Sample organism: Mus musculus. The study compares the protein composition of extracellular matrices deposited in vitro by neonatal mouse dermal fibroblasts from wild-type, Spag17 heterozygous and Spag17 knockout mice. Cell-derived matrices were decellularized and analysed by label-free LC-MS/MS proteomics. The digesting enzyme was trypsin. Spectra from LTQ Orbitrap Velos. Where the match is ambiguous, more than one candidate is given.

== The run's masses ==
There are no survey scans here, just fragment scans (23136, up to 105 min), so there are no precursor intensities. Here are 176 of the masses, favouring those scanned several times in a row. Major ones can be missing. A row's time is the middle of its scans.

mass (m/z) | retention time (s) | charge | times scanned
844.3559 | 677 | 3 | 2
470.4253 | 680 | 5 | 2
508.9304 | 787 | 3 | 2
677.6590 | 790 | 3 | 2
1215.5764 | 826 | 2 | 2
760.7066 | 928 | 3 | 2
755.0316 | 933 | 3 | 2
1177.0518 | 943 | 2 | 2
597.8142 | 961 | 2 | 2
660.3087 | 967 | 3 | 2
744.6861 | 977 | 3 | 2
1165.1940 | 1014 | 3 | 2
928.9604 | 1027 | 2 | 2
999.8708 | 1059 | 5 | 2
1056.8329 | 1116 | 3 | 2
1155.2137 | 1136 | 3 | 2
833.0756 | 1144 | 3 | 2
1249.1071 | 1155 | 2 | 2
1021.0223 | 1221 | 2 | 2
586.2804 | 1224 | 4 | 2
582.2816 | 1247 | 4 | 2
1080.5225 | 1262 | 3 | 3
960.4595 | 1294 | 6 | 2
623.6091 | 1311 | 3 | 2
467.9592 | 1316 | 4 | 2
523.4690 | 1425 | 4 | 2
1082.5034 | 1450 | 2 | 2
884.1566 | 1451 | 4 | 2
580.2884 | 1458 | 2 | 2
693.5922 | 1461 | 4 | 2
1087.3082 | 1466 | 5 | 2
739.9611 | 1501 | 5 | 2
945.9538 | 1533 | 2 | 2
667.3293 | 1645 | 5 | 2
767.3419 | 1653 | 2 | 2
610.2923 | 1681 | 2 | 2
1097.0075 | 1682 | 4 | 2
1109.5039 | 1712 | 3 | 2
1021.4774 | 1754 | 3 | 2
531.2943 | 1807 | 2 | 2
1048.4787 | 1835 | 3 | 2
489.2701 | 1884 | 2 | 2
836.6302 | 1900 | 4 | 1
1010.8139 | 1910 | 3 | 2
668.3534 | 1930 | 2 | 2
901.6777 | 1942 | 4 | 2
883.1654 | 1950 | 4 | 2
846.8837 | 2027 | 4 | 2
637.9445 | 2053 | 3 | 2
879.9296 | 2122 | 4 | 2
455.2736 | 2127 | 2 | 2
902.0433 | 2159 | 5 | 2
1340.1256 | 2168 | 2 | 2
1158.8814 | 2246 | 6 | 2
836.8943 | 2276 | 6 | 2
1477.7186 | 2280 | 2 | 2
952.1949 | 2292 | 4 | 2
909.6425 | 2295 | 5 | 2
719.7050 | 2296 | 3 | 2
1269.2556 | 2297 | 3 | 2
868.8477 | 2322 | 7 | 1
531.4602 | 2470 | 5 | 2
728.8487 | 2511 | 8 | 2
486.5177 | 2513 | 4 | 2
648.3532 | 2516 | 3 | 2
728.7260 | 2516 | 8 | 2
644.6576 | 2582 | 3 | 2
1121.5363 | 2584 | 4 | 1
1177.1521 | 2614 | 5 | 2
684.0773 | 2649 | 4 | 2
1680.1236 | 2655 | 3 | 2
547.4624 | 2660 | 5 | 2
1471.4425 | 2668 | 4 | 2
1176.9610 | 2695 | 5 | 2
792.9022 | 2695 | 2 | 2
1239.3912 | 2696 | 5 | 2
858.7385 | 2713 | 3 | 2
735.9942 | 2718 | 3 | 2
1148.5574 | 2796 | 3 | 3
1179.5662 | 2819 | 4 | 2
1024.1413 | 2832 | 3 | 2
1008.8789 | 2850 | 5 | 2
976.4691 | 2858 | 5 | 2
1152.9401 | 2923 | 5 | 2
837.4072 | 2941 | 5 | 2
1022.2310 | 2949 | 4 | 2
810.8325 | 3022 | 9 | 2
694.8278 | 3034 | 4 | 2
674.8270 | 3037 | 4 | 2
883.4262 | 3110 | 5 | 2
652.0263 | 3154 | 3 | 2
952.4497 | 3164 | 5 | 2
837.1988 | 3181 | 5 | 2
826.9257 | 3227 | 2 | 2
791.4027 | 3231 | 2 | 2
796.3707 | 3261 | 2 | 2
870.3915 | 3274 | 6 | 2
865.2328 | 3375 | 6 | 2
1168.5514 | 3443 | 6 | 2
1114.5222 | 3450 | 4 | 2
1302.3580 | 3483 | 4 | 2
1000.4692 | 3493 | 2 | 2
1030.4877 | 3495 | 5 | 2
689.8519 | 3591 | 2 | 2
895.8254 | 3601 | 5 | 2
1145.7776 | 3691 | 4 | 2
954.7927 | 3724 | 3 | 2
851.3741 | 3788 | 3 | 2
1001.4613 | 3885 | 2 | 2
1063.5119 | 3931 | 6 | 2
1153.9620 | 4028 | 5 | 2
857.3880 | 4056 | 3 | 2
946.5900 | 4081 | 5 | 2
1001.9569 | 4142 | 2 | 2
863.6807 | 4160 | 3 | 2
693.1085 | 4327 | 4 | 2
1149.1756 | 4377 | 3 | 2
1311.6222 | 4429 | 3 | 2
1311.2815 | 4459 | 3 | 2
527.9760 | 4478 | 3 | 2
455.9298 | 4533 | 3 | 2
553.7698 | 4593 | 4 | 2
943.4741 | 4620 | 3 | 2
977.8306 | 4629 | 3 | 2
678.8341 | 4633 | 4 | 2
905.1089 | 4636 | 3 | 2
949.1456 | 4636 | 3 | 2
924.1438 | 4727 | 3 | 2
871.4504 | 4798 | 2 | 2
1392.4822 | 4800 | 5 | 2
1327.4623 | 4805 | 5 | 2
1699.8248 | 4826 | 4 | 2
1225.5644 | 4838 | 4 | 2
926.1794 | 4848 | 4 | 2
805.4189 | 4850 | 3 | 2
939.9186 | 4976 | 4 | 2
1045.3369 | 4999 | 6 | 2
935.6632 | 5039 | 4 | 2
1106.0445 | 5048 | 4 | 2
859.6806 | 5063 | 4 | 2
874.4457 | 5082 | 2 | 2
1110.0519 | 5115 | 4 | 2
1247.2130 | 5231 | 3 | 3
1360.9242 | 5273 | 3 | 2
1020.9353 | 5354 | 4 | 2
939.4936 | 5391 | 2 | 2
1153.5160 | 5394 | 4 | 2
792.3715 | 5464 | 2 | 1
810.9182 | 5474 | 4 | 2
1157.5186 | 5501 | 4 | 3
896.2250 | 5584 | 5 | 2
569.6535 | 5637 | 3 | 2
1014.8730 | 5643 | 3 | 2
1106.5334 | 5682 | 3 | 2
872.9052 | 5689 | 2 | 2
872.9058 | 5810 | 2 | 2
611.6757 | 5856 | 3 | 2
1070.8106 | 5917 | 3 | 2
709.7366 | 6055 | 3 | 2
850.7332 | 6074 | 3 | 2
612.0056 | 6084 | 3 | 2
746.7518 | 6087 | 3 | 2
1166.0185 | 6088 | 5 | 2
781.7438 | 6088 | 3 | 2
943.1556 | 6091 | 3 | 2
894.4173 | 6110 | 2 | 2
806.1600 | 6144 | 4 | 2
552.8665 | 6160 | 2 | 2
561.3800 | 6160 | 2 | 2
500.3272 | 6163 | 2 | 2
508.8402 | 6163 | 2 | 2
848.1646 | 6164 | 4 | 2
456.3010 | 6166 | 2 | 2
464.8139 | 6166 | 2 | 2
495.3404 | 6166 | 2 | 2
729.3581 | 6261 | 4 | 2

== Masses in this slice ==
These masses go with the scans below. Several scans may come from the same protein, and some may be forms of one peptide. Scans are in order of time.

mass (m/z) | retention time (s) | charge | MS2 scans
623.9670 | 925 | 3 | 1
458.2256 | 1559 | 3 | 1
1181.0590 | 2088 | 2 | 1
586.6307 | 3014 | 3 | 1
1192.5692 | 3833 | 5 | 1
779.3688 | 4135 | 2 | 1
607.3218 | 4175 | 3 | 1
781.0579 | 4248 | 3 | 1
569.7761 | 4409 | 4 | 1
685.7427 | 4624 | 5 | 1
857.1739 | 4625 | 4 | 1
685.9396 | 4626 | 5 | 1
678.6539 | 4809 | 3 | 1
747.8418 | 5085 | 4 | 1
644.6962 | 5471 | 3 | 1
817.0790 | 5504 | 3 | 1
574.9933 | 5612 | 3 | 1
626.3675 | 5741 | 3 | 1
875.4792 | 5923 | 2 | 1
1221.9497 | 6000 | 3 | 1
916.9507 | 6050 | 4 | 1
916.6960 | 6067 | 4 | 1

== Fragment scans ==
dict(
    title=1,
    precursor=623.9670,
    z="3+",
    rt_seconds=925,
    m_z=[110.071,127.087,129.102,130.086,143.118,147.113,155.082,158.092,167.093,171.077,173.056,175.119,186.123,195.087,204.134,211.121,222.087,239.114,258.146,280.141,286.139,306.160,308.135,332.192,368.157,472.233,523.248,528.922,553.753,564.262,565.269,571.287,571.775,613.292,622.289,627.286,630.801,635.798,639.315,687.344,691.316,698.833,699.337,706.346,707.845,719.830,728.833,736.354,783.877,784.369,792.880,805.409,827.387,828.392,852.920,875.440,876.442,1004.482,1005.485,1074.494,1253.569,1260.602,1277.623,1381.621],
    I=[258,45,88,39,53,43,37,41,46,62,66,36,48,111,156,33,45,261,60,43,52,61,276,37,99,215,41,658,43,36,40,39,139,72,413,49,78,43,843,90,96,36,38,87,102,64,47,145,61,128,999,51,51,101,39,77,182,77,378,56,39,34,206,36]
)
Sequence: DGLP[+15.9949]GHP[+15.9949]GQRGETGFQGK
Confidence in the match: 0.40
Not ruled out: something unlisted - 0.60
Peak assignments: 110.07 is imm(H); 129.10 is y_1-H2O; 130.09 is y_1-NH3; 147.11 is y_1; 167.09 is internal GH-CO; 171.08 is internal P[+15.9949]G; 173.06 is b_2; 186.12 is y_2-H2O; 195.09 is internal GH; 204.13 is y_2; 258.15 is a_3; 286.14 is b_3; 308.14 is internal P[+15.9949]GH; 332.19 is y_3; 528.92 is y_15+++; 630.80 is y_12-NH3++; 639.32 is y_12++; 698.83 is y_13-H2O++; 699.34 is y_13-NH3++; 707.85 is y_13++; 736.35 is y_14++; 783.88 is y_15-H2O++; 784.37 is y_15-NH3++; 792.88 is y_15++; 1260.60 is y_12-NH3; 1277.62 is y_12

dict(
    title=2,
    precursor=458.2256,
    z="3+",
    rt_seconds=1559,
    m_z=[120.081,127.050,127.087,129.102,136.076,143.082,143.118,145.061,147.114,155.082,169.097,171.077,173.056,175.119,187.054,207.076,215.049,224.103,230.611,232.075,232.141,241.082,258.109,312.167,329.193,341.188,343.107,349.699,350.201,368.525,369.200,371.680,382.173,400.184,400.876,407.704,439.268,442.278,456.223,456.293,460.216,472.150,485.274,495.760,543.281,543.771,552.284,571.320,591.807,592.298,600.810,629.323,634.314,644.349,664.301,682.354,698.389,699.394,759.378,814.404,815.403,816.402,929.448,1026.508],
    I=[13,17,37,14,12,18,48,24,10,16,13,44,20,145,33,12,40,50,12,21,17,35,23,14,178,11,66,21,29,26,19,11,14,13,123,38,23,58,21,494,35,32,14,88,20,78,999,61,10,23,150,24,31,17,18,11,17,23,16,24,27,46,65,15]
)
Sequence: DGPP[+15.9949]GLRGFP[+15.9949]GDR
Confidence in the match: 0.90
Peak assignments: 120.08 is imm(F); 127.09 is internal GP-CO; 143.08 is internal P[+15.9949]G-CO; 145.06 is a_2; 155.08 is internal GP; 171.08 is internal P[+15.9949]G; 173.06 is b_2; 175.12 is y_1; 230.61 is y_4++; 368.53 is y_10+++; 400.88 is y_11+++; 460.22 is y_4; 495.76 is y_9++; 543.28 is y_10-H2O++; 543.77 is y_10-NH3++; 552.28 is y_10++; 591.81 is y_11-H2O++; 592.30 is y_11-NH3++; 600.81 is y_11++; 629.32 is y_12++; 644.35 is internal P[+15.9949]GLRGF; 664.30 is y_6; 1026.51 is b_10

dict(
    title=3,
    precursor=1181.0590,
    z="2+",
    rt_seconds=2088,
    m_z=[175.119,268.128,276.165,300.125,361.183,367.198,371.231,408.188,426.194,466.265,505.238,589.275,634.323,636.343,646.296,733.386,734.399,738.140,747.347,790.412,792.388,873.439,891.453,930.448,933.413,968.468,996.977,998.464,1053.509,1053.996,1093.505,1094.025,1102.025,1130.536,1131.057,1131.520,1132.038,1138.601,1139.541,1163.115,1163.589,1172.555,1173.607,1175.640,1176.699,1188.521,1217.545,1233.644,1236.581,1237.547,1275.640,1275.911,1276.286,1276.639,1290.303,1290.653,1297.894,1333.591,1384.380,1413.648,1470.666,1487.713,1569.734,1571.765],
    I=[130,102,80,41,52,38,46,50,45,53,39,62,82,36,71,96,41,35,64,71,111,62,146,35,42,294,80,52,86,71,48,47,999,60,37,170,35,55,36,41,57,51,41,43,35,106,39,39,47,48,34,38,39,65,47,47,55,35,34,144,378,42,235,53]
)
Sequence: TGPP[+15.9949]GPP[+15.9949]GVVGPQGPTGETGPMGER
Confidence in the match: 0.70
Not ruled out: something unlisted - 0.30
Peak assignments: 175.12 is y_1; 268.13 is internal GPP[+15.9949]; 361.18 is y_3; 367.20 is internal PP[+15.9949]GV; 408.19 is b_5-H2O; 426.19 is b_5; 466.27 is internal PP[+15.9949]GVV; 505.24 is b_6-H2O; 589.28 is y_5; 646.30 is y_6; 747.35 is y_7; 792.39 is b_9; 873.44 is b_10-H2O; 891.45 is b_10; 933.41 is y_9; 968.47 is y_20++; 996.98 is y_21++; 1053.51 is y_22++; 1093.51 is y_23-NH3++; 1102.03 is y_23++; 1130.54 is y_24++; 1131.52 is y_11; 1172.56 is parent-NH3++; 1173.61 is b_13; 1188.52 is y_12; 1413.65 is y_14; 1470.67 is y_15; 1569.73 is y_16

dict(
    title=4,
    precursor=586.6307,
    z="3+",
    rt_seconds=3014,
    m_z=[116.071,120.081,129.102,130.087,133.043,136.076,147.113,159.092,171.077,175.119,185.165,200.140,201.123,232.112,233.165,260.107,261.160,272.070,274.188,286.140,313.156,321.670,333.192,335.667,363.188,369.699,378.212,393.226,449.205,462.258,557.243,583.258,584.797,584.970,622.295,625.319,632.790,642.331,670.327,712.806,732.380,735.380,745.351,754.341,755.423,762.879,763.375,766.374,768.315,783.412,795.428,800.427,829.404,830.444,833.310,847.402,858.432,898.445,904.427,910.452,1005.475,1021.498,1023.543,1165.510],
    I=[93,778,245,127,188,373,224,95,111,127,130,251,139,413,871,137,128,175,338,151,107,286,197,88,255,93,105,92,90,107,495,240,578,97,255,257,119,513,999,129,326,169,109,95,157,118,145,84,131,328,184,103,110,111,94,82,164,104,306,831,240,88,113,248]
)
Sequence: VSEREGSIYLNDFAR with an M+2 precursor
Confidence in the match: 0.90
Peak assignments: 120.08 is imm(F); 136.08 is imm(Y); 175.12 is y_1; 393.23 is y_3; 622.30 is y_5; 735.38 is y_6; 745.35 is b_7; 830.44 is a_8; 858.43 is b_8; 898.45 is y_7; 1021.50 is b_9

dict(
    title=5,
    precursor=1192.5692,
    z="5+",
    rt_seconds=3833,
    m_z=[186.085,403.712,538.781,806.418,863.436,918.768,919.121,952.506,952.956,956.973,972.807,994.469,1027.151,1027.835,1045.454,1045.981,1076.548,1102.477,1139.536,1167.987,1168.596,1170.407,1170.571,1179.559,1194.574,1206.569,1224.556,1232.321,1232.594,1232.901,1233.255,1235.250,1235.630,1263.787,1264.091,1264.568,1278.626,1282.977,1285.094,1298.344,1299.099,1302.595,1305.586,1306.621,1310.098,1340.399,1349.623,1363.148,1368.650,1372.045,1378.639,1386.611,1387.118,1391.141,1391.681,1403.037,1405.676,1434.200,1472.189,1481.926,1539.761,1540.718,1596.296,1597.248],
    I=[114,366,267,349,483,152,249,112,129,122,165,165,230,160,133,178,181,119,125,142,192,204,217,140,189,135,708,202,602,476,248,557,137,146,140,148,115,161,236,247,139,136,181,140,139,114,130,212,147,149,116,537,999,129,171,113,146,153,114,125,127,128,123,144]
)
Sequence: not identified

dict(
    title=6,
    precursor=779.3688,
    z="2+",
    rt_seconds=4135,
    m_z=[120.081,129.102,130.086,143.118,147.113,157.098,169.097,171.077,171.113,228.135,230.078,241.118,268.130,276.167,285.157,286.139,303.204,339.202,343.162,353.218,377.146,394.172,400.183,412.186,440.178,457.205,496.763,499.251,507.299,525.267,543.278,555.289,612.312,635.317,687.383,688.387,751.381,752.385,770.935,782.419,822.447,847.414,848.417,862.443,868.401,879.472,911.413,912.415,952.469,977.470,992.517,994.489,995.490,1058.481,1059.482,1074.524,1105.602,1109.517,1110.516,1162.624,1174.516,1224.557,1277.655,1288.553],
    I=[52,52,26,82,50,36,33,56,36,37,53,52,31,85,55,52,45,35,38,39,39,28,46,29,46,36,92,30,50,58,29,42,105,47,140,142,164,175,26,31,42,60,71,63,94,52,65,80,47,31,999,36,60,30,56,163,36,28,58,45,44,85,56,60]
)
Sequence: unassigned
Several fragments fit a peptide of similar m/z: VGINDFC[+57.0215]PM[+15.9949]GFGVK [z=2] - 147.11 is y_1; 157.10 is b_2; 303.20 is y_3; 499.25 is b_5; 751.38 is y_7; 911.41 is y_8; 1058.48 is y_9

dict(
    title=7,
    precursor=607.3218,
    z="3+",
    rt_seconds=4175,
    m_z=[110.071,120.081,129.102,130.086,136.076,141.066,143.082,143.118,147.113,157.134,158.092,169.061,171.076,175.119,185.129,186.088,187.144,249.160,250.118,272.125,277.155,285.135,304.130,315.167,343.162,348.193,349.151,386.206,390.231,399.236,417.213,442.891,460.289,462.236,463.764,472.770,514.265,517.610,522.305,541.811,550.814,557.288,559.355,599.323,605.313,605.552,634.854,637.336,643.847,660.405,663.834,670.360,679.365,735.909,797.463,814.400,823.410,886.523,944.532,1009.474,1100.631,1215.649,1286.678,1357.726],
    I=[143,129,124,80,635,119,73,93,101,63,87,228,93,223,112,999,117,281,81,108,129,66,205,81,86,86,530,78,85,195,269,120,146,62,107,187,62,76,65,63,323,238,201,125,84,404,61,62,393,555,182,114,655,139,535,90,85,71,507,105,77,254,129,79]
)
Sequence: ANYIAAN[+0.9840]GVFHTVTALR with an M+1 precursor
Confidence in the match: 0.90
Peak assignments: 110.07 is imm(H); 120.08 is imm(F); 136.08 is imm(Y); 143.08 is internal AA; 157.13 is internal IA-CO; 158.09 is a_2; 169.06 is b_2-NH3; 175.12 is y_1; 185.13 is internal IA; 186.09 is b_2; 249.16 is internal YI-CO; 272.13 is internal N[+0.9840]GV; 277.16 is internal YI; 285.14 is internal FH; 343.16 is internal AN[+0.9840]GV; 348.19 is internal YIA; 349.15 is b_3; 390.23 is y_7-H2O++; 399.24 is y_7++; 460.29 is y_4; 462.24 is b_4; 463.76 is y_8-H2O++; 472.77 is y_8++; 522.31 is y_9++; 541.81 is y_10-H2O++; 550.81 is y_10++; 559.36 is y_5; 599.32 is y_11-H2O++; 643.85 is y_12++; 660.41 is y_6; 670.36 is y_13-H2O++; 679.37 is y_13++; 735.91 is y_14++; 797.46 is y_7; 944.53 is y_8; 1100.63 is y_10; 1215.65 is y_11; 1286.68 is y_12; 1357.73 is y_13

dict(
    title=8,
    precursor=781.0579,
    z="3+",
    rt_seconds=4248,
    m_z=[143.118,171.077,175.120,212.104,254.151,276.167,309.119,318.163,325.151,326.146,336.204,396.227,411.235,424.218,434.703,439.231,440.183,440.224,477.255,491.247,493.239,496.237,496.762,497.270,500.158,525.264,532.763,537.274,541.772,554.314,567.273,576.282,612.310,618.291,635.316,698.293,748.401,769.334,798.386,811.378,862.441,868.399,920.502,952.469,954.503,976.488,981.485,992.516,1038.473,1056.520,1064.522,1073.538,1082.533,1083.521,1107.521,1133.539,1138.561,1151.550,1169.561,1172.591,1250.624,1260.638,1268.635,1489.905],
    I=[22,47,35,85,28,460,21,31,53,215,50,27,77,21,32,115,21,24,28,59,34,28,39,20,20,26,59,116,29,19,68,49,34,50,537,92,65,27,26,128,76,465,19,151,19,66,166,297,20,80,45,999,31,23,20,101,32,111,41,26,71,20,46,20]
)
Sequence: VVHC[+57.0215]SDLGLTSVPNNIPFDTR
Confidence in the match: 0.99
Peak assignments: 175.12 is y_1; 212.10 is internal PN; 276.17 is y_2; 318.16 is y_5++; 326.15 is internal PNN; 336.20 is b_3; 434.70 is b_8++; 439.23 is internal PNNI; 491.25 is b_9++; 496.24 is b_4; 500.16 is internal HC[+57.0215]SD; 532.76 is b_10-H2O++; 537.27 is y_9++; 541.77 is b_10++; 576.28 is b_11-H2O++; 618.29 is y_5-NH3; 635.32 is y_5; 698.29 is b_6; 748.40 is y_6; 811.38 is b_7; 862.44 is y_7; 868.40 is b_8; 976.49 is y_8; 981.49 is b_9; 1056.52 is y_9-NH3; 1064.52 is b_10-H2O; 1073.54 is y_9; 1082.53 is b_10; 1151.55 is b_11-H2O; 1169.56 is b_11; 1250.62 is b_12-H2O; 1268.64 is b_12

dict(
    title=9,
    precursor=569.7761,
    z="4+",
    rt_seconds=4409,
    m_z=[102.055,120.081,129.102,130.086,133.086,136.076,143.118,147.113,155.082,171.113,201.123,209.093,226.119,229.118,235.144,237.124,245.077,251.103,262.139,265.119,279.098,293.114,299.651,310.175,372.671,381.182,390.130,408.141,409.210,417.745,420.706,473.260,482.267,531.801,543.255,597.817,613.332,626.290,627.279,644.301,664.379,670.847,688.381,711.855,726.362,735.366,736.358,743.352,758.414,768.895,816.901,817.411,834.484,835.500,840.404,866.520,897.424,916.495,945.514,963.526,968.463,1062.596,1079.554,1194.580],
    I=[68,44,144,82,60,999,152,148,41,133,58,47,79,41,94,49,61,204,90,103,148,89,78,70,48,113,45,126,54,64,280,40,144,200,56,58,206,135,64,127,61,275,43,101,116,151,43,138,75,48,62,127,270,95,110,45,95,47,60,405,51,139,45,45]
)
Sequence: NKDQGTYEDYVEGLRVFDK
Confidence in the match: 0.99
Peak assignments: 102.06 is imm(E); 120.08 is imm(F); 129.10 is y_1-H2O; 130.09 is y_1-NH3; 136.08 is imm(Y); 143.12 is internal GL-CO; 147.11 is y_1; 171.11 is internal GL; 201.12 is internal VE-CO; 226.12 is b_2-NH3; 229.12 is internal VE; 237.12 is internal TY-CO; 245.08 is internal ED; 251.10 is internal DY-CO; 262.14 is y_2; 265.12 is internal TY; 279.10 is internal DY; 293.11 is internal YE; 390.13 is internal YED-H2O; 408.14 is internal YED; 409.21 is y_3; 417.75 is y_7++; 473.26 is y_8-H2O++; 482.27 is y_8++; 531.80 is y_9++; 543.26 is b_5; 613.33 is y_10++; 626.29 is b_6-H2O; 627.28 is b_6-NH3; 644.30 is b_6; 664.38 is y_5; 670.85 is y_11++; 726.36 is y_12-H2O++; 735.37 is y_12++; 816.90 is y_13++; 834.48 is y_7; 945.51 is y_8-H2O; 963.53 is y_8; 1062.60 is y_9

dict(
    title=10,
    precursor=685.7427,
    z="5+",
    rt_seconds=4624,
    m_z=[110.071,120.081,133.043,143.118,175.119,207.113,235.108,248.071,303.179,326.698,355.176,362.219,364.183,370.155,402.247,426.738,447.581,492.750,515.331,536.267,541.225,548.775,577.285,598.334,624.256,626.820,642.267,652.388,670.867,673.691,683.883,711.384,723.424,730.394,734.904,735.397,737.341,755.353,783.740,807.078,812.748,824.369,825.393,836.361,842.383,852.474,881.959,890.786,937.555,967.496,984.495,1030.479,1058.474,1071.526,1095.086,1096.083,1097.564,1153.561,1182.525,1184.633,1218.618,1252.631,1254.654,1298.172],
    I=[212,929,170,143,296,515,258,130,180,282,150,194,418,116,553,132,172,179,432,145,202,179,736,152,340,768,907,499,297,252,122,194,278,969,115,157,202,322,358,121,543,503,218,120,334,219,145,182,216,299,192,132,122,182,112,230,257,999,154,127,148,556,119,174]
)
Sequence: TMHGNTISFSC[+57.0215]GLTRPGELIVGEDEAHIVQR
Confidence in the match: 0.99
Peak assignments: 110.07 is imm(H); 120.08 is imm(F); 133.04 is imm(C(cam)); 175.12 is y_1; 207.11 is internal SF-CO; 235.11 is internal SF; 248.07 is internal SC[+57.0215]; 303.18 is y_2; 326.70 is y_5++; 362.22 is y_6++; 370.16 is b_3; 402.25 is y_3; 426.74 is y_7++; 515.33 is y_4; 541.23 is b_5; 548.78 is y_9++; 577.29 is y_10++; 624.26 is b_6-H2O; 626.82 is y_11++; 642.27 is b_6; 652.39 is y_5; 673.69 is y_18+++; 711.38 is y_19+++; 723.42 is y_6; 730.39 is y_20+++; 737.34 is b_7-H2O; 755.35 is b_7; 783.74 is y_21+++; 812.75 is y_22+++; 824.37 is b_8-H2O; 842.38 is b_8; 852.47 is y_7; 890.79 is y_24+++; 967.50 is y_8; 1030.48 is b_19++; 1058.47 is b_10-H2O; 1095.09 is y_20++; 1153.56 is y_10; 1218.62 is y_22++; 1252.63 is y_11

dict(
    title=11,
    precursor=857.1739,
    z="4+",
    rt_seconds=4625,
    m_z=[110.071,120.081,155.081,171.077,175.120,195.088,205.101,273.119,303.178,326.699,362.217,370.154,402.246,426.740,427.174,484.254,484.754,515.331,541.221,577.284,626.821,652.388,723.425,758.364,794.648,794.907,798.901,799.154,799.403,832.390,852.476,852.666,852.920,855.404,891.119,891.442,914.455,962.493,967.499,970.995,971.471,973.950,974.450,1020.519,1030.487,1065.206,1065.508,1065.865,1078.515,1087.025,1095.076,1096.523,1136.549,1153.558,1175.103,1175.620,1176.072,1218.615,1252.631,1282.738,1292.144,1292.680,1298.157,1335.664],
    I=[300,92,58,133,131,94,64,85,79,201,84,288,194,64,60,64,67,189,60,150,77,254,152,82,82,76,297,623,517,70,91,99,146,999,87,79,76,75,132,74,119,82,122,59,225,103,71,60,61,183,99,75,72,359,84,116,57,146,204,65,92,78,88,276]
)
Sequence: TMHGNTISFSC[+57.0215]GLTRPGELIVGEDEAHIVQR with an M+1 precursor
Confidence in the match: 0.99
Peak assignments: 110.07 is imm(H); 120.08 is imm(F); 155.08 is internal PG; 175.12 is y_1; 195.09 is internal HG; 205.10 is a_2; 273.12 is internal GNT; 303.18 is y_2; 326.70 is y_5++; 362.22 is y_6++; 370.15 is b_3; 402.25 is y_3; 426.74 is y_7++; 427.17 is b_4; 484.25 is y_8++; 484.75 is y_8++ iso1; 515.33 is y_4; 541.22 is b_5; 577.28 is y_10++; 626.82 is y_11++; 652.39 is y_5; 723.43 is y_6; 798.90 is y_29++++; 799.15 is y_29++++ iso1; 799.40 is y_29++++ iso2; 832.39 is b_15++; 852.48 is y_7; 852.67 is parent-NH3++++; 852.92 is parent-NH3++++ iso1; 967.50 is y_8; 973.95 is b_18++; 974.45 is b_18++ iso1; 1030.49 is b_19++; 1078.52 is y_9-H2O; 1087.03 is b_20++; 1095.08 is y_20++; 1096.52 is y_9; 1136.55 is b_21++; 1153.56 is y_10; 1175.10 is y_21++; 1218.62 is y_22++; 1252.63 is y_11; 1292.14 is y_23++; 1335.66 is y_24++

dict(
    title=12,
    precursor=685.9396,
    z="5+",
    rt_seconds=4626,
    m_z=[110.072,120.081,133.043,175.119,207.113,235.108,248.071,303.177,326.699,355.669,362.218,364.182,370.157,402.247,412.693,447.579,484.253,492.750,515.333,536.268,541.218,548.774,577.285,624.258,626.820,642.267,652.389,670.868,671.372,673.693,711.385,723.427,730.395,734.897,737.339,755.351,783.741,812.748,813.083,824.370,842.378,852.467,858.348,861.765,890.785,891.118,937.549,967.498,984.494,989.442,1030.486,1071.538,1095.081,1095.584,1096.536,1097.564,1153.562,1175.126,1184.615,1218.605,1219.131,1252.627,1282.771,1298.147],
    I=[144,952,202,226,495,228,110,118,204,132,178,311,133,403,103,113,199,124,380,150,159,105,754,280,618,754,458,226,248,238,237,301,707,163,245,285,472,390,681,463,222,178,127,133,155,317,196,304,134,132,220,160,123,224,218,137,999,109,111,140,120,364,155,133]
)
Sequence: TMHGNTISFSC[+57.0215]GLTRPGELIVGEDEAHIVQR with an M+1 precursor
Confidence in the match: 0.99
Peak assignments: 110.07 is imm(H); 120.08 is imm(F); 133.04 is imm(C(cam)); 175.12 is y_1; 207.11 is internal SF-CO; 235.11 is internal SF; 248.07 is internal SC[+57.0215]; 303.18 is y_2; 326.70 is y_5++; 362.22 is y_6++; 370.16 is b_3; 402.25 is y_3; 412.69 is b_8-H2O++; 484.25 is y_8++; 515.33 is y_4; 541.22 is b_5; 548.77 is y_9++; 577.29 is y_10++; 624.26 is b_6-H2O; 626.82 is y_11++; 642.27 is b_6; 652.39 is y_5; 673.69 is y_18+++; 711.39 is y_19+++; 723.43 is y_6; 730.40 is y_20+++; 737.34 is b_7-H2O; 755.35 is b_7; 783.74 is y_21+++; 812.75 is y_22+++; 813.08 is y_22+++ iso1; 824.37 is b_8-H2O; 842.38 is b_8; 852.47 is y_7; 861.77 is y_23+++; 890.79 is y_24+++; 891.12 is y_24+++ iso1; 967.50 is y_8; 989.44 is b_9; 1030.49 is b_19++; 1095.08 is y_20++; 1095.58 is y_20++ iso1; 1096.54 is y_9; 1153.56 is y_10; 1218.61 is y_22++; 1252.63 is y_11

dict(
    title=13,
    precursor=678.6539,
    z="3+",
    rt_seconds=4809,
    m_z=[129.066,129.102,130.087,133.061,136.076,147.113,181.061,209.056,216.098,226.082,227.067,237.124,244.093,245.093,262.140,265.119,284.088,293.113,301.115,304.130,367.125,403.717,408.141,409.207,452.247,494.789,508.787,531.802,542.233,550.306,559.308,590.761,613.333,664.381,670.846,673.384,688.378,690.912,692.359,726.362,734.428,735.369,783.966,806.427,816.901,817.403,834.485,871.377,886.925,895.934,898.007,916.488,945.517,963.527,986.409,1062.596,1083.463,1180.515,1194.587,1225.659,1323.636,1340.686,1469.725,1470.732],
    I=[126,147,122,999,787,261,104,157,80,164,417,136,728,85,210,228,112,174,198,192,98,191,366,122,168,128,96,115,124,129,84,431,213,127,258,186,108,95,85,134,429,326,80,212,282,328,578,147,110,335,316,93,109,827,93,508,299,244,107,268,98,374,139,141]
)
Compared with scan 9, the neutral mass is about 242.14 Da lighter. The peaks in common include that scan's y_7, y_8, y_9, y_9++, y_10++, y_11++, y_12++ and y_13++. Shifted by that mass: that scan's b_5 to 301.12 (b_3 here).
Sequence: DQGTYEDYVEGLRVFDK
Confidence in the match: 0.99
Peak assignments: 129.10 is y_1-H2O; 130.09 is y_1-NH3; 136.08 is imm(Y); 147.11 is y_1; 216.10 is a_2; 226.08 is b_2-H2O; 227.07 is b_2-NH3; 237.12 is internal TY-CO; 244.09 is b_2; 262.14 is y_2; 265.12 is internal TY; 284.09 is b_3-NH3; 293.11 is internal YE; 301.12 is b_3; 408.14 is internal YED; 409.21 is y_3; 531.80 is y_9++; 613.33 is y_10++; 664.38 is y_5; 670.85 is y_11++; 726.36 is y_12-H2O++; 735.37 is y_12++; 816.90 is y_13++; 817.40 is y_13++ iso1; 834.49 is y_7; 895.93 is y_15++; 945.52 is y_8-H2O; 963.53 is y_8; 1062.60 is y_9; 1225.66 is y_10; 1340.69 is y_11; 1469.73 is y_12; 1470.73 is y_12 iso1

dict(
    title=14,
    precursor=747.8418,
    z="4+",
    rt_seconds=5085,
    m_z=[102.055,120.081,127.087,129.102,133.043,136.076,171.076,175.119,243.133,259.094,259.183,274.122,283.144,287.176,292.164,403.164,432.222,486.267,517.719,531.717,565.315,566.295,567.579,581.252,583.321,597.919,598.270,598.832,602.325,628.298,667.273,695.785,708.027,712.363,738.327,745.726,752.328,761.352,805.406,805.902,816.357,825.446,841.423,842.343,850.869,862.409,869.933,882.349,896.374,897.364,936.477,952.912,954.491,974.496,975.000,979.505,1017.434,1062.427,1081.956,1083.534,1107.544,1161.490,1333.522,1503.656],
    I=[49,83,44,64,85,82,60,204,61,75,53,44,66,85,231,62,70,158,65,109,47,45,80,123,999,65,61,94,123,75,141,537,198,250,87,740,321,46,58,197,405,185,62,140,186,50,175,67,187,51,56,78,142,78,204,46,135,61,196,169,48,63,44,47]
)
Sequence: RC[+57.0215]EC[+57.0215]HVGYVGDGLQC[+57.0215]LEELEPPVDR with an M+1 precursor
Confidence in the match: 0.99
Peak assignments: 102.06 is imm(E); 133.04 is imm(C(cam)); 136.08 is imm(Y); 175.12 is y_1; 243.13 is internal LE; 259.09 is internal EE; 274.12 is internal C[+57.0215]L; 292.16 is y_5++; 403.16 is internal C[+57.0215]LE; 486.27 is y_4; 531.72 is b_8++; 565.32 is y_5-H2O; 566.30 is y_5-NH3; 581.25 is b_9++; 583.32 is y_5; 597.92 is b_15+++; 667.27 is b_11++; 695.79 is b_12++; 712.36 is y_6; 752.33 is b_13++; 816.36 is b_14++; 825.45 is y_7; 842.34 is b_6; 896.37 is b_15++; 936.48 is y_8-H2O; 952.91 is b_16++; 954.49 is y_8; 1017.43 is b_17++; 1062.43 is b_8; 1081.96 is b_18++; 1083.53 is y_9; 1161.49 is b_9; 1503.66 is b_13

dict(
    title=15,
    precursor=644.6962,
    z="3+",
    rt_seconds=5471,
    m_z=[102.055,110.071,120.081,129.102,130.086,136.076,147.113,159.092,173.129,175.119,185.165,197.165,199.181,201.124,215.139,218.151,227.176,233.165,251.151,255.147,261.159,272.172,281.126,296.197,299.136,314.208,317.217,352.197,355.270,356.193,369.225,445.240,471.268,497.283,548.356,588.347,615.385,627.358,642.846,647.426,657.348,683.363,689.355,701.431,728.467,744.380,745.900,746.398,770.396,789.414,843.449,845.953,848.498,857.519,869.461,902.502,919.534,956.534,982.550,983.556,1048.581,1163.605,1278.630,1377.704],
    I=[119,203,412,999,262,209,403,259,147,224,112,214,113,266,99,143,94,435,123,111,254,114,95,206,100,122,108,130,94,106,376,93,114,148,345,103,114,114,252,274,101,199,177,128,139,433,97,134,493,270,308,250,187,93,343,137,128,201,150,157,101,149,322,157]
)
Sequence: KLLSLVDDEAFIRDVAK
Confidence in the match: 0.99
Peak assignments: 102.06 is imm(E); 120.08 is imm(F); 129.10 is y_1-H2O; 130.09 is y_1-NH3; 147.11 is y_1; 201.12 is y_2-NH3; 218.15 is y_2; 296.20 is internal LLS-H2O; 314.21 is internal LLS; 317.22 is y_3; 355.27 is b_3; 588.35 is y_5; 689.36 is y_12++; 701.43 is y_6; 745.90 is y_13++; 746.40 is y_13++ iso1; 789.41 is y_14++; 845.95 is y_15++; 848.50 is y_7; 902.50 is y_16++; 919.53 is y_8; 1048.58 is y_9; 1163.61 is y_10; 1278.63 is y_11; 1377.70 is y_12

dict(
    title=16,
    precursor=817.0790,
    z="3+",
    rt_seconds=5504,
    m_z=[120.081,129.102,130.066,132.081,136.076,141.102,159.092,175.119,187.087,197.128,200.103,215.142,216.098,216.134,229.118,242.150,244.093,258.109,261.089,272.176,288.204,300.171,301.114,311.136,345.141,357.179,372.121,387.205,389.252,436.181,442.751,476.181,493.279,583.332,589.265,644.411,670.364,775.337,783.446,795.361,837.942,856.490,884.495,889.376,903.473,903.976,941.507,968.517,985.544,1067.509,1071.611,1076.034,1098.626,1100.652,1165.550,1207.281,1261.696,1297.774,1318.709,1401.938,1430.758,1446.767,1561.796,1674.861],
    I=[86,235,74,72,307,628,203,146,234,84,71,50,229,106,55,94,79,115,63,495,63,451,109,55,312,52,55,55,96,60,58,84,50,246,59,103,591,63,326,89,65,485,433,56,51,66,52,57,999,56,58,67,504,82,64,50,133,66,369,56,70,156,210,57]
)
Sequence: LWSQEMLDQGYITTLSGHTLR
Confidence in the match: 0.99
Peak assignments: 136.08 is imm(Y); 159.09 is imm(W); 175.12 is y_1; 216.10 is internal SQ; 229.12 is internal LD; 244.09 is internal DQ; 258.11 is internal QE; 261.09 is internal EM; 272.18 is a_2; 288.20 is y_2; 300.17 is b_2; 301.11 is internal DQG; 345.14 is internal SQE; 357.18 is internal LDQ; 387.21 is b_3; 389.25 is y_3; 442.75 is y_8++; 476.18 is internal SQEM; 493.28 is y_9++; 583.33 is y_5; 670.36 is y_6; 775.34 is b_6; 783.45 is y_7; 837.94 is y_15++; 884.50 is y_8; 903.47 is y_16++; 903.98 is y_16++ iso1; 968.52 is y_9-NH3; 985.54 is y_9; 1098.63 is y_10; 1261.70 is y_11; 1318.71 is y_12; 1446.77 is y_13; 1561.80 is y_14; 1674.86 is y_15

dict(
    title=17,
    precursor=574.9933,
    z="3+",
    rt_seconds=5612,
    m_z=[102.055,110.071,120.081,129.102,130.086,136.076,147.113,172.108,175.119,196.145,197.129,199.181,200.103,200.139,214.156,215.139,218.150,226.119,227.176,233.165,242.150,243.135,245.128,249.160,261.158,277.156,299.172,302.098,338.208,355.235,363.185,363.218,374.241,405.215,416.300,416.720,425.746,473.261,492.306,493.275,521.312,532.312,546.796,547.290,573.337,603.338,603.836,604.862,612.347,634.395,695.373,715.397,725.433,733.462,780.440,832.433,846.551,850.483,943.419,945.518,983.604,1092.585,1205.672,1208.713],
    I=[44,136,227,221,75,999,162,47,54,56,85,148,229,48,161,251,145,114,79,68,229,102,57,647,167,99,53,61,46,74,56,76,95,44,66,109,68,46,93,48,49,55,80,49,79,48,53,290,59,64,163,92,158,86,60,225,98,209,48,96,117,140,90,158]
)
Sequence: YLQIIFLHYNSIAK
Confidence in the match: 0.99
Peak assignments: 110.07 is imm(H); 120.08 is imm(F); 129.10 is y_1-H2O; 130.09 is y_1-NH3; 136.08 is imm(Y); 147.11 is y_1; 199.18 is internal II-CO; 200.14 is y_2-H2O; 214.16 is internal LQ-CO; 218.15 is y_2; 227.18 is internal II; 242.15 is internal LQ; 249.16 is a_2; 277.16 is b_2; 355.24 is internal LQI; 374.24 is internal IIF; 405.22 is b_3; 416.72 is y_7++; 473.26 is y_8++; 532.31 is y_5; 546.80 is y_9++; 603.34 is y_10++; 603.84 is y_10++ iso1; 695.37 is y_6; 715.40 is y_12-NH3++; 832.43 is y_7; 945.52 is y_8; 1092.59 is y_9; 1205.67 is y_10

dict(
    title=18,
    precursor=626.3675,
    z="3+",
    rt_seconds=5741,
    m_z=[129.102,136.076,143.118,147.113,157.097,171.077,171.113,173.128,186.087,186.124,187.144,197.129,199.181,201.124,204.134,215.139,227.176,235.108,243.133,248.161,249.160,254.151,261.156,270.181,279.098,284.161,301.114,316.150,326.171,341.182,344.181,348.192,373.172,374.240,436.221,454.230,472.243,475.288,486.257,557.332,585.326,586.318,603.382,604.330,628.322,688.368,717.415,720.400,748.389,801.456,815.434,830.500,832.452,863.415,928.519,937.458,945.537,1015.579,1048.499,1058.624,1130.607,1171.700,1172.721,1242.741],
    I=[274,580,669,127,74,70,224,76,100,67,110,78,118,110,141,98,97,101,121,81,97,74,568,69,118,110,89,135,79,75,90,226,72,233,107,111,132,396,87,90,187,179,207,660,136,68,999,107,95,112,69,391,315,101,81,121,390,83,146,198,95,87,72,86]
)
Sequence: GLTSLYALILN[+0.9840]NNKLTK
Confidence in the match: 0.75
Not ruled out: GLTSLYALILNN[+0.9840]NKLTK - 0.25
Peak assignments, taking the likeliest candidate: 129.10 is y_1-H2O; 136.08 is imm(Y); 143.12 is a_2; 147.11 is y_1; 171.11 is b_2; 248.16 is y_2; 254.15 is b_3-H2O; 341.18 is b_4-H2O; 348.19 is internal LYA; 603.38 is y_5; 688.37 is b_7-H2O; 801.46 is b_8-H2O; 832.45 is y_7; 945.54 is y_8; 1058.62 is y_9; 1171.70 is y_10; 1242.74 is y_11

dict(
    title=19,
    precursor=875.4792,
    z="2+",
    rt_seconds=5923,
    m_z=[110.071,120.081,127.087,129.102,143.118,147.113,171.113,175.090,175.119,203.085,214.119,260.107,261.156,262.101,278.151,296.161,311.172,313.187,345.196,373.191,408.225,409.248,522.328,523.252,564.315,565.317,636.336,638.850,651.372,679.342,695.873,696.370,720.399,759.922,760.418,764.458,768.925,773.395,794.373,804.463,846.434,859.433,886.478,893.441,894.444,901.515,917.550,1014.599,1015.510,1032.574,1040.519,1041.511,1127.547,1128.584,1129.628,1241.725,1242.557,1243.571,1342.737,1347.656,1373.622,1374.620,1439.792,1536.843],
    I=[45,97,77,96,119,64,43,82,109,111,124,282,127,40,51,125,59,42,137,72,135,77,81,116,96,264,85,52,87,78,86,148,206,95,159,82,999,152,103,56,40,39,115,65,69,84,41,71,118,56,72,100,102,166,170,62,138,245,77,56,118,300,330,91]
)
Sequence: [+43.0058]-GLPPTLLELHLDFNK
Confidence in the match: 0.90
Peak assignments: 110.07 is imm(H); 120.08 is imm(F); 129.10 is y_1-H2O; 147.11 is y_1; 214.12 is b_2; 261.16 is y_2; 278.15 is internal PPT-H2O; 296.16 is internal PPT; 311.17 is b_3; 408.23 is b_4; 409.25 is internal LPPT; 522.33 is internal PPTLL; 523.25 is y_4; 636.34 is y_5; 651.37 is internal PPTLLE; 720.40 is y_12++; 759.92 is y_13-H2O++; 760.42 is y_13-NH3++; 768.93 is y_13++; 773.40 is y_6; 886.48 is y_7; 1342.74 is b_12; 1439.79 is y_12; 1536.84 is y_13

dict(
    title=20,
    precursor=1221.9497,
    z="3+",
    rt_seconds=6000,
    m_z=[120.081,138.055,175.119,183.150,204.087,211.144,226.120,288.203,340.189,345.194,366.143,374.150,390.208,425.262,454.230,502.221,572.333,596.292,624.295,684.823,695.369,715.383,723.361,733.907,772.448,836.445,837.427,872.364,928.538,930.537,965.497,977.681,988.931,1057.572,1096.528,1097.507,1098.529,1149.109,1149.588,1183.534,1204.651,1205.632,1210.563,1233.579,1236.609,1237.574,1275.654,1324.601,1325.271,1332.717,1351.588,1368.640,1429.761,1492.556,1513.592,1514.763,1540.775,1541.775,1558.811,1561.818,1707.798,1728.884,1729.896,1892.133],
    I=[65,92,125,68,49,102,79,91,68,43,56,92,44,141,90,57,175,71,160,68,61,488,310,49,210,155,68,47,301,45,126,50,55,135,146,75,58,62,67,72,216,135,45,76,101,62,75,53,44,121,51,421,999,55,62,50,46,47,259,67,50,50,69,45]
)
Sequence: GMNALHVLEMSANPLENNGIEPGAFEGVTVFHIR
Confidence in the match: 0.90
Peak assignments: 120.08 is imm(F); 175.12 is y_1; 183.15 is internal PL-CO; 211.14 is internal PL; 226.12 is internal PGA; 288.20 is y_2; 340.19 is internal PLE; 374.15 is b_4; 425.26 is y_3; 454.23 is internal NPLE; 572.33 is y_4; 624.30 is b_6; 684.82 is b_13++; 695.37 is a_7; 715.38 is y_13++; 723.36 is b_7; 772.45 is y_6; 836.45 is b_8; 928.54 is y_8; 965.50 is b_9; 1057.57 is y_9; 1096.53 is b_10; 1204.65 is y_10; 1237.57 is b_12-NH3; 1275.65 is y_24-H2O++; 1332.72 is y_12; 1368.64 is b_13; 1429.76 is y_13; 1540.78 is y_14-H2O; 1541.78 is y_14-NH3; 1558.81 is y_14

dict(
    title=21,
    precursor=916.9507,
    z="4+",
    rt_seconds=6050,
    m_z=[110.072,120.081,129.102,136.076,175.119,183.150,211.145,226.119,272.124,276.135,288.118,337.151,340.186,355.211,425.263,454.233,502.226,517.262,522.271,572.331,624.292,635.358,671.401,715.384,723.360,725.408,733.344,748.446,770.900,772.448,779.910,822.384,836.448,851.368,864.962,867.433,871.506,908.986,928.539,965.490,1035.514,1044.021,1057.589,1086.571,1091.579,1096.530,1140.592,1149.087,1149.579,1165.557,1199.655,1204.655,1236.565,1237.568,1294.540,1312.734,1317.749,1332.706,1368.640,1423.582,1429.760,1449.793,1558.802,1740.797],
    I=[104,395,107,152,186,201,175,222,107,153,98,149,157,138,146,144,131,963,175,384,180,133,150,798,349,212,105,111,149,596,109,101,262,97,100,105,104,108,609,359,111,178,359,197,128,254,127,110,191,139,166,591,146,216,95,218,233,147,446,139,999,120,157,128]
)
Against scan 20, the neutral mass is about 0.95 Da heavier. Shared peaks include scan 20's y_6, y_8, y_9, y_10, y_12, y_13, y_13++ and y_14.
Sequence: GMNALHVLEMSANPLENN[+0.9840]GIEPGAFEGVTVFHIR
Confidence in the match: 0.80
Not ruled out: GMNALHVLEMSANPLEN[+0.9840]NGIEPGAFEGVTVFHIR - 0.15
Peak assignments, taking the likeliest candidate: 110.07 is imm(H); 120.08 is imm(F); 175.12 is y_1; 183.15 is internal PL-CO; 211.15 is internal PL; 226.12 is internal PGA; 276.14 is internal GAF; 340.19 is internal PLE; 425.26 is y_3; 454.23 is internal NPLE; 572.33 is y_4; 624.29 is b_6; 671.40 is y_5; 715.38 is y_13++; 723.36 is b_7; 733.34 is b_14++; 770.90 is y_14-H2O++; 772.45 is y_6; 779.91 is y_14++; 836.45 is b_8; 864.96 is y_16++; 871.51 is y_7; 928.54 is y_8; 965.49 is b_9; 1035.51 is y_19-NH3++; 1044.02 is y_19++; 1057.59 is y_9; 1096.53 is b_10; 1149.09 is y_21++; 1149.58 is y_21++ iso1; 1165.56 is b_11-H2O; 1204.66 is y_10; 1237.57 is b_12-NH3; 1332.71 is y_12; 1368.64 is b_13; 1429.76 is y_13; 1558.80 is y_14

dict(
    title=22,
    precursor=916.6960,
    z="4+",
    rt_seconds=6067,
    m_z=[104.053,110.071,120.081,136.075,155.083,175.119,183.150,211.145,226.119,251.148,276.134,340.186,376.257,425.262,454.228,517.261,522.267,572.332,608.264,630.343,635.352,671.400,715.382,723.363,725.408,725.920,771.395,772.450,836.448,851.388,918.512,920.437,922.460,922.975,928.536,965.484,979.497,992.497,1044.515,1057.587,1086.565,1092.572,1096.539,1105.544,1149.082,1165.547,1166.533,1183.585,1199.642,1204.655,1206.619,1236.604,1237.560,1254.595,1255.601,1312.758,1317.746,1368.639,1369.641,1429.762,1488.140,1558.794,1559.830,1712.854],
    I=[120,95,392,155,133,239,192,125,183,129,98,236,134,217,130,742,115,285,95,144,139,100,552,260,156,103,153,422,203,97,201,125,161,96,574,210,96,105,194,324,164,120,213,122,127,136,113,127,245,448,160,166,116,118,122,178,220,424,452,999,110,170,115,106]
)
The same neutral mass as scan 20, at another charge. Shared peaks include that scan's y_4, y_6, y_8, y_9, y_10, y_13, y_13++ and y_14.
Sequence: GMNALHVLEMSANPLENNGIEPGAFEGVTVFHIR
Confidence in the match: 0.90
Peak assignments: 104.05 is imm(M); 110.07 is imm(H); 120.08 is imm(F); 155.08 is internal PG; 175.12 is y_1; 183.15 is internal PL-CO; 211.15 is internal PL; 226.12 is internal PGA; 276.13 is internal GAF; 340.19 is internal PLE; 425.26 is y_3; 454.23 is internal NPLE; 572.33 is y_4; 671.40 is y_5; 715.38 is y_13++; 723.36 is b_7; 771.40 is y_14-NH3++; 772.45 is y_6; 836.45 is b_8; 928.54 is y_8; 965.48 is b_9; 1044.52 is b_20-H2O++; 1057.59 is y_9; 1096.54 is b_10; 1165.55 is b_11-H2O; 1166.53 is b_11-NH3; 1204.66 is y_10; 1236.60 is b_12-H2O; 1237.56 is b_12-NH3; 1254.60 is b_12; 1255.60 is b_12 iso1; 1368.64 is b_13; 1369.64 is b_13 iso1; 1429.76 is y_13; 1558.79 is y_14

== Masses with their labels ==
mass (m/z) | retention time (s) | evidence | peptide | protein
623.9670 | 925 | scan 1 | DGLP[+15.9949]GHP[+15.9949]GQRGETGFQGK (only a guess) | Col5a1 (or a close relative), if the peptide is right
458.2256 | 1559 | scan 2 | DGPP[+15.9949]GLRGFP[+15.9949]GDR | Col5a1
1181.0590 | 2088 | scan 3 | TGPP[+15.9949]GPP[+15.9949]GVVGPQGPTGETGPMGER (uncertain) | Col5a1, if the peptide is right
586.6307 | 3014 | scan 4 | VSEREGSIYLNDFAR with an M+2 precursor | Stab1
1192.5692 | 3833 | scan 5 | unlabelled | -
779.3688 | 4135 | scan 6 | unlabelled | -
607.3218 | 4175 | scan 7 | ANYIAAN[+0.9840]GVFHTVTALR with an M+1 precursor | Stab1
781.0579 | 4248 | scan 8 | VVHC[+57.0215]SDLGLTSVPNNIPFDTR | Aspn
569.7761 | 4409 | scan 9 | NKDQGTYEDYVEGLRVFDK | Myl6
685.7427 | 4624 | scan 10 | TMHGNTISFSC[+57.0215]GLTRPGELIVGEDEAHIVQR | Stab1
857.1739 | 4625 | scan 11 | TMHGNTISFSC[+57.0215]GLTRPGELIVGEDEAHIVQR with an M+1 precursor | Stab1
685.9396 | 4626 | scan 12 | TMHGNTISFSC[+57.0215]GLTRPGELIVGEDEAHIVQR with an M+1 precursor | Stab1
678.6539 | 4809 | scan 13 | DQGTYEDYVEGLRVFDK | Myl6
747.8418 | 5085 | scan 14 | RC[+57.0215]EC[+57.0215]HVGYVGDGLQC[+57.0215]LEELEPPVDR with an M+1 precursor | Stab1
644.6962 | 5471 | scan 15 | KLLSLVDDEAFIRDVAK | Pygb
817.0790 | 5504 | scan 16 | LWSQEMLDQGYITTLSGHTLR | Stab1
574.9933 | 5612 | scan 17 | YLQIIFLHYNSIAK | Aspn
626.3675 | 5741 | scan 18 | GLTSLYALILN[+0.9840]NNKLTK (site uncertain) | Aspn
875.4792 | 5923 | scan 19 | [+43.0058]-GLPPTLLELHLDFNK | Aspn
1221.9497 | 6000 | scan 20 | GMNALHVLEMSANPLENNGIEPGAFEGVTVFHIR | Aspn
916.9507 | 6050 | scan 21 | GMNALHVLEMSANPLENN[+0.9840]GIEPGAFEGVTVFHIR (site uncertain) | Aspn
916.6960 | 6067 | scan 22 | GMNALHVLEMSANPLENNGIEPGAFEGVTVFHIR | Aspn

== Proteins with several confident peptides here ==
- Scans 4, 7, 10, 11, 12, 14 and 16: 5 peptides of Stabilin-1 (Stab1, Q8R4Y4). These scans cover residues 479-495, 1654-1689, 1819-1849 and 2159-2183 of its 2571 residues.
- Scans 8, 17, 18, 19, 20, 21 and 22: 5 peptides of Asporin (Aspn, Q99MQ4). These scans cover residues 78-98, 117-133, 186-219, 231-245 and 306-319 of its 373 residues.
- Scans 9 and 13: 2 peptides of Myosin light polypeptide 6 (Myl6, Q60605). These scans cover residues 80-98 of its 151 residues.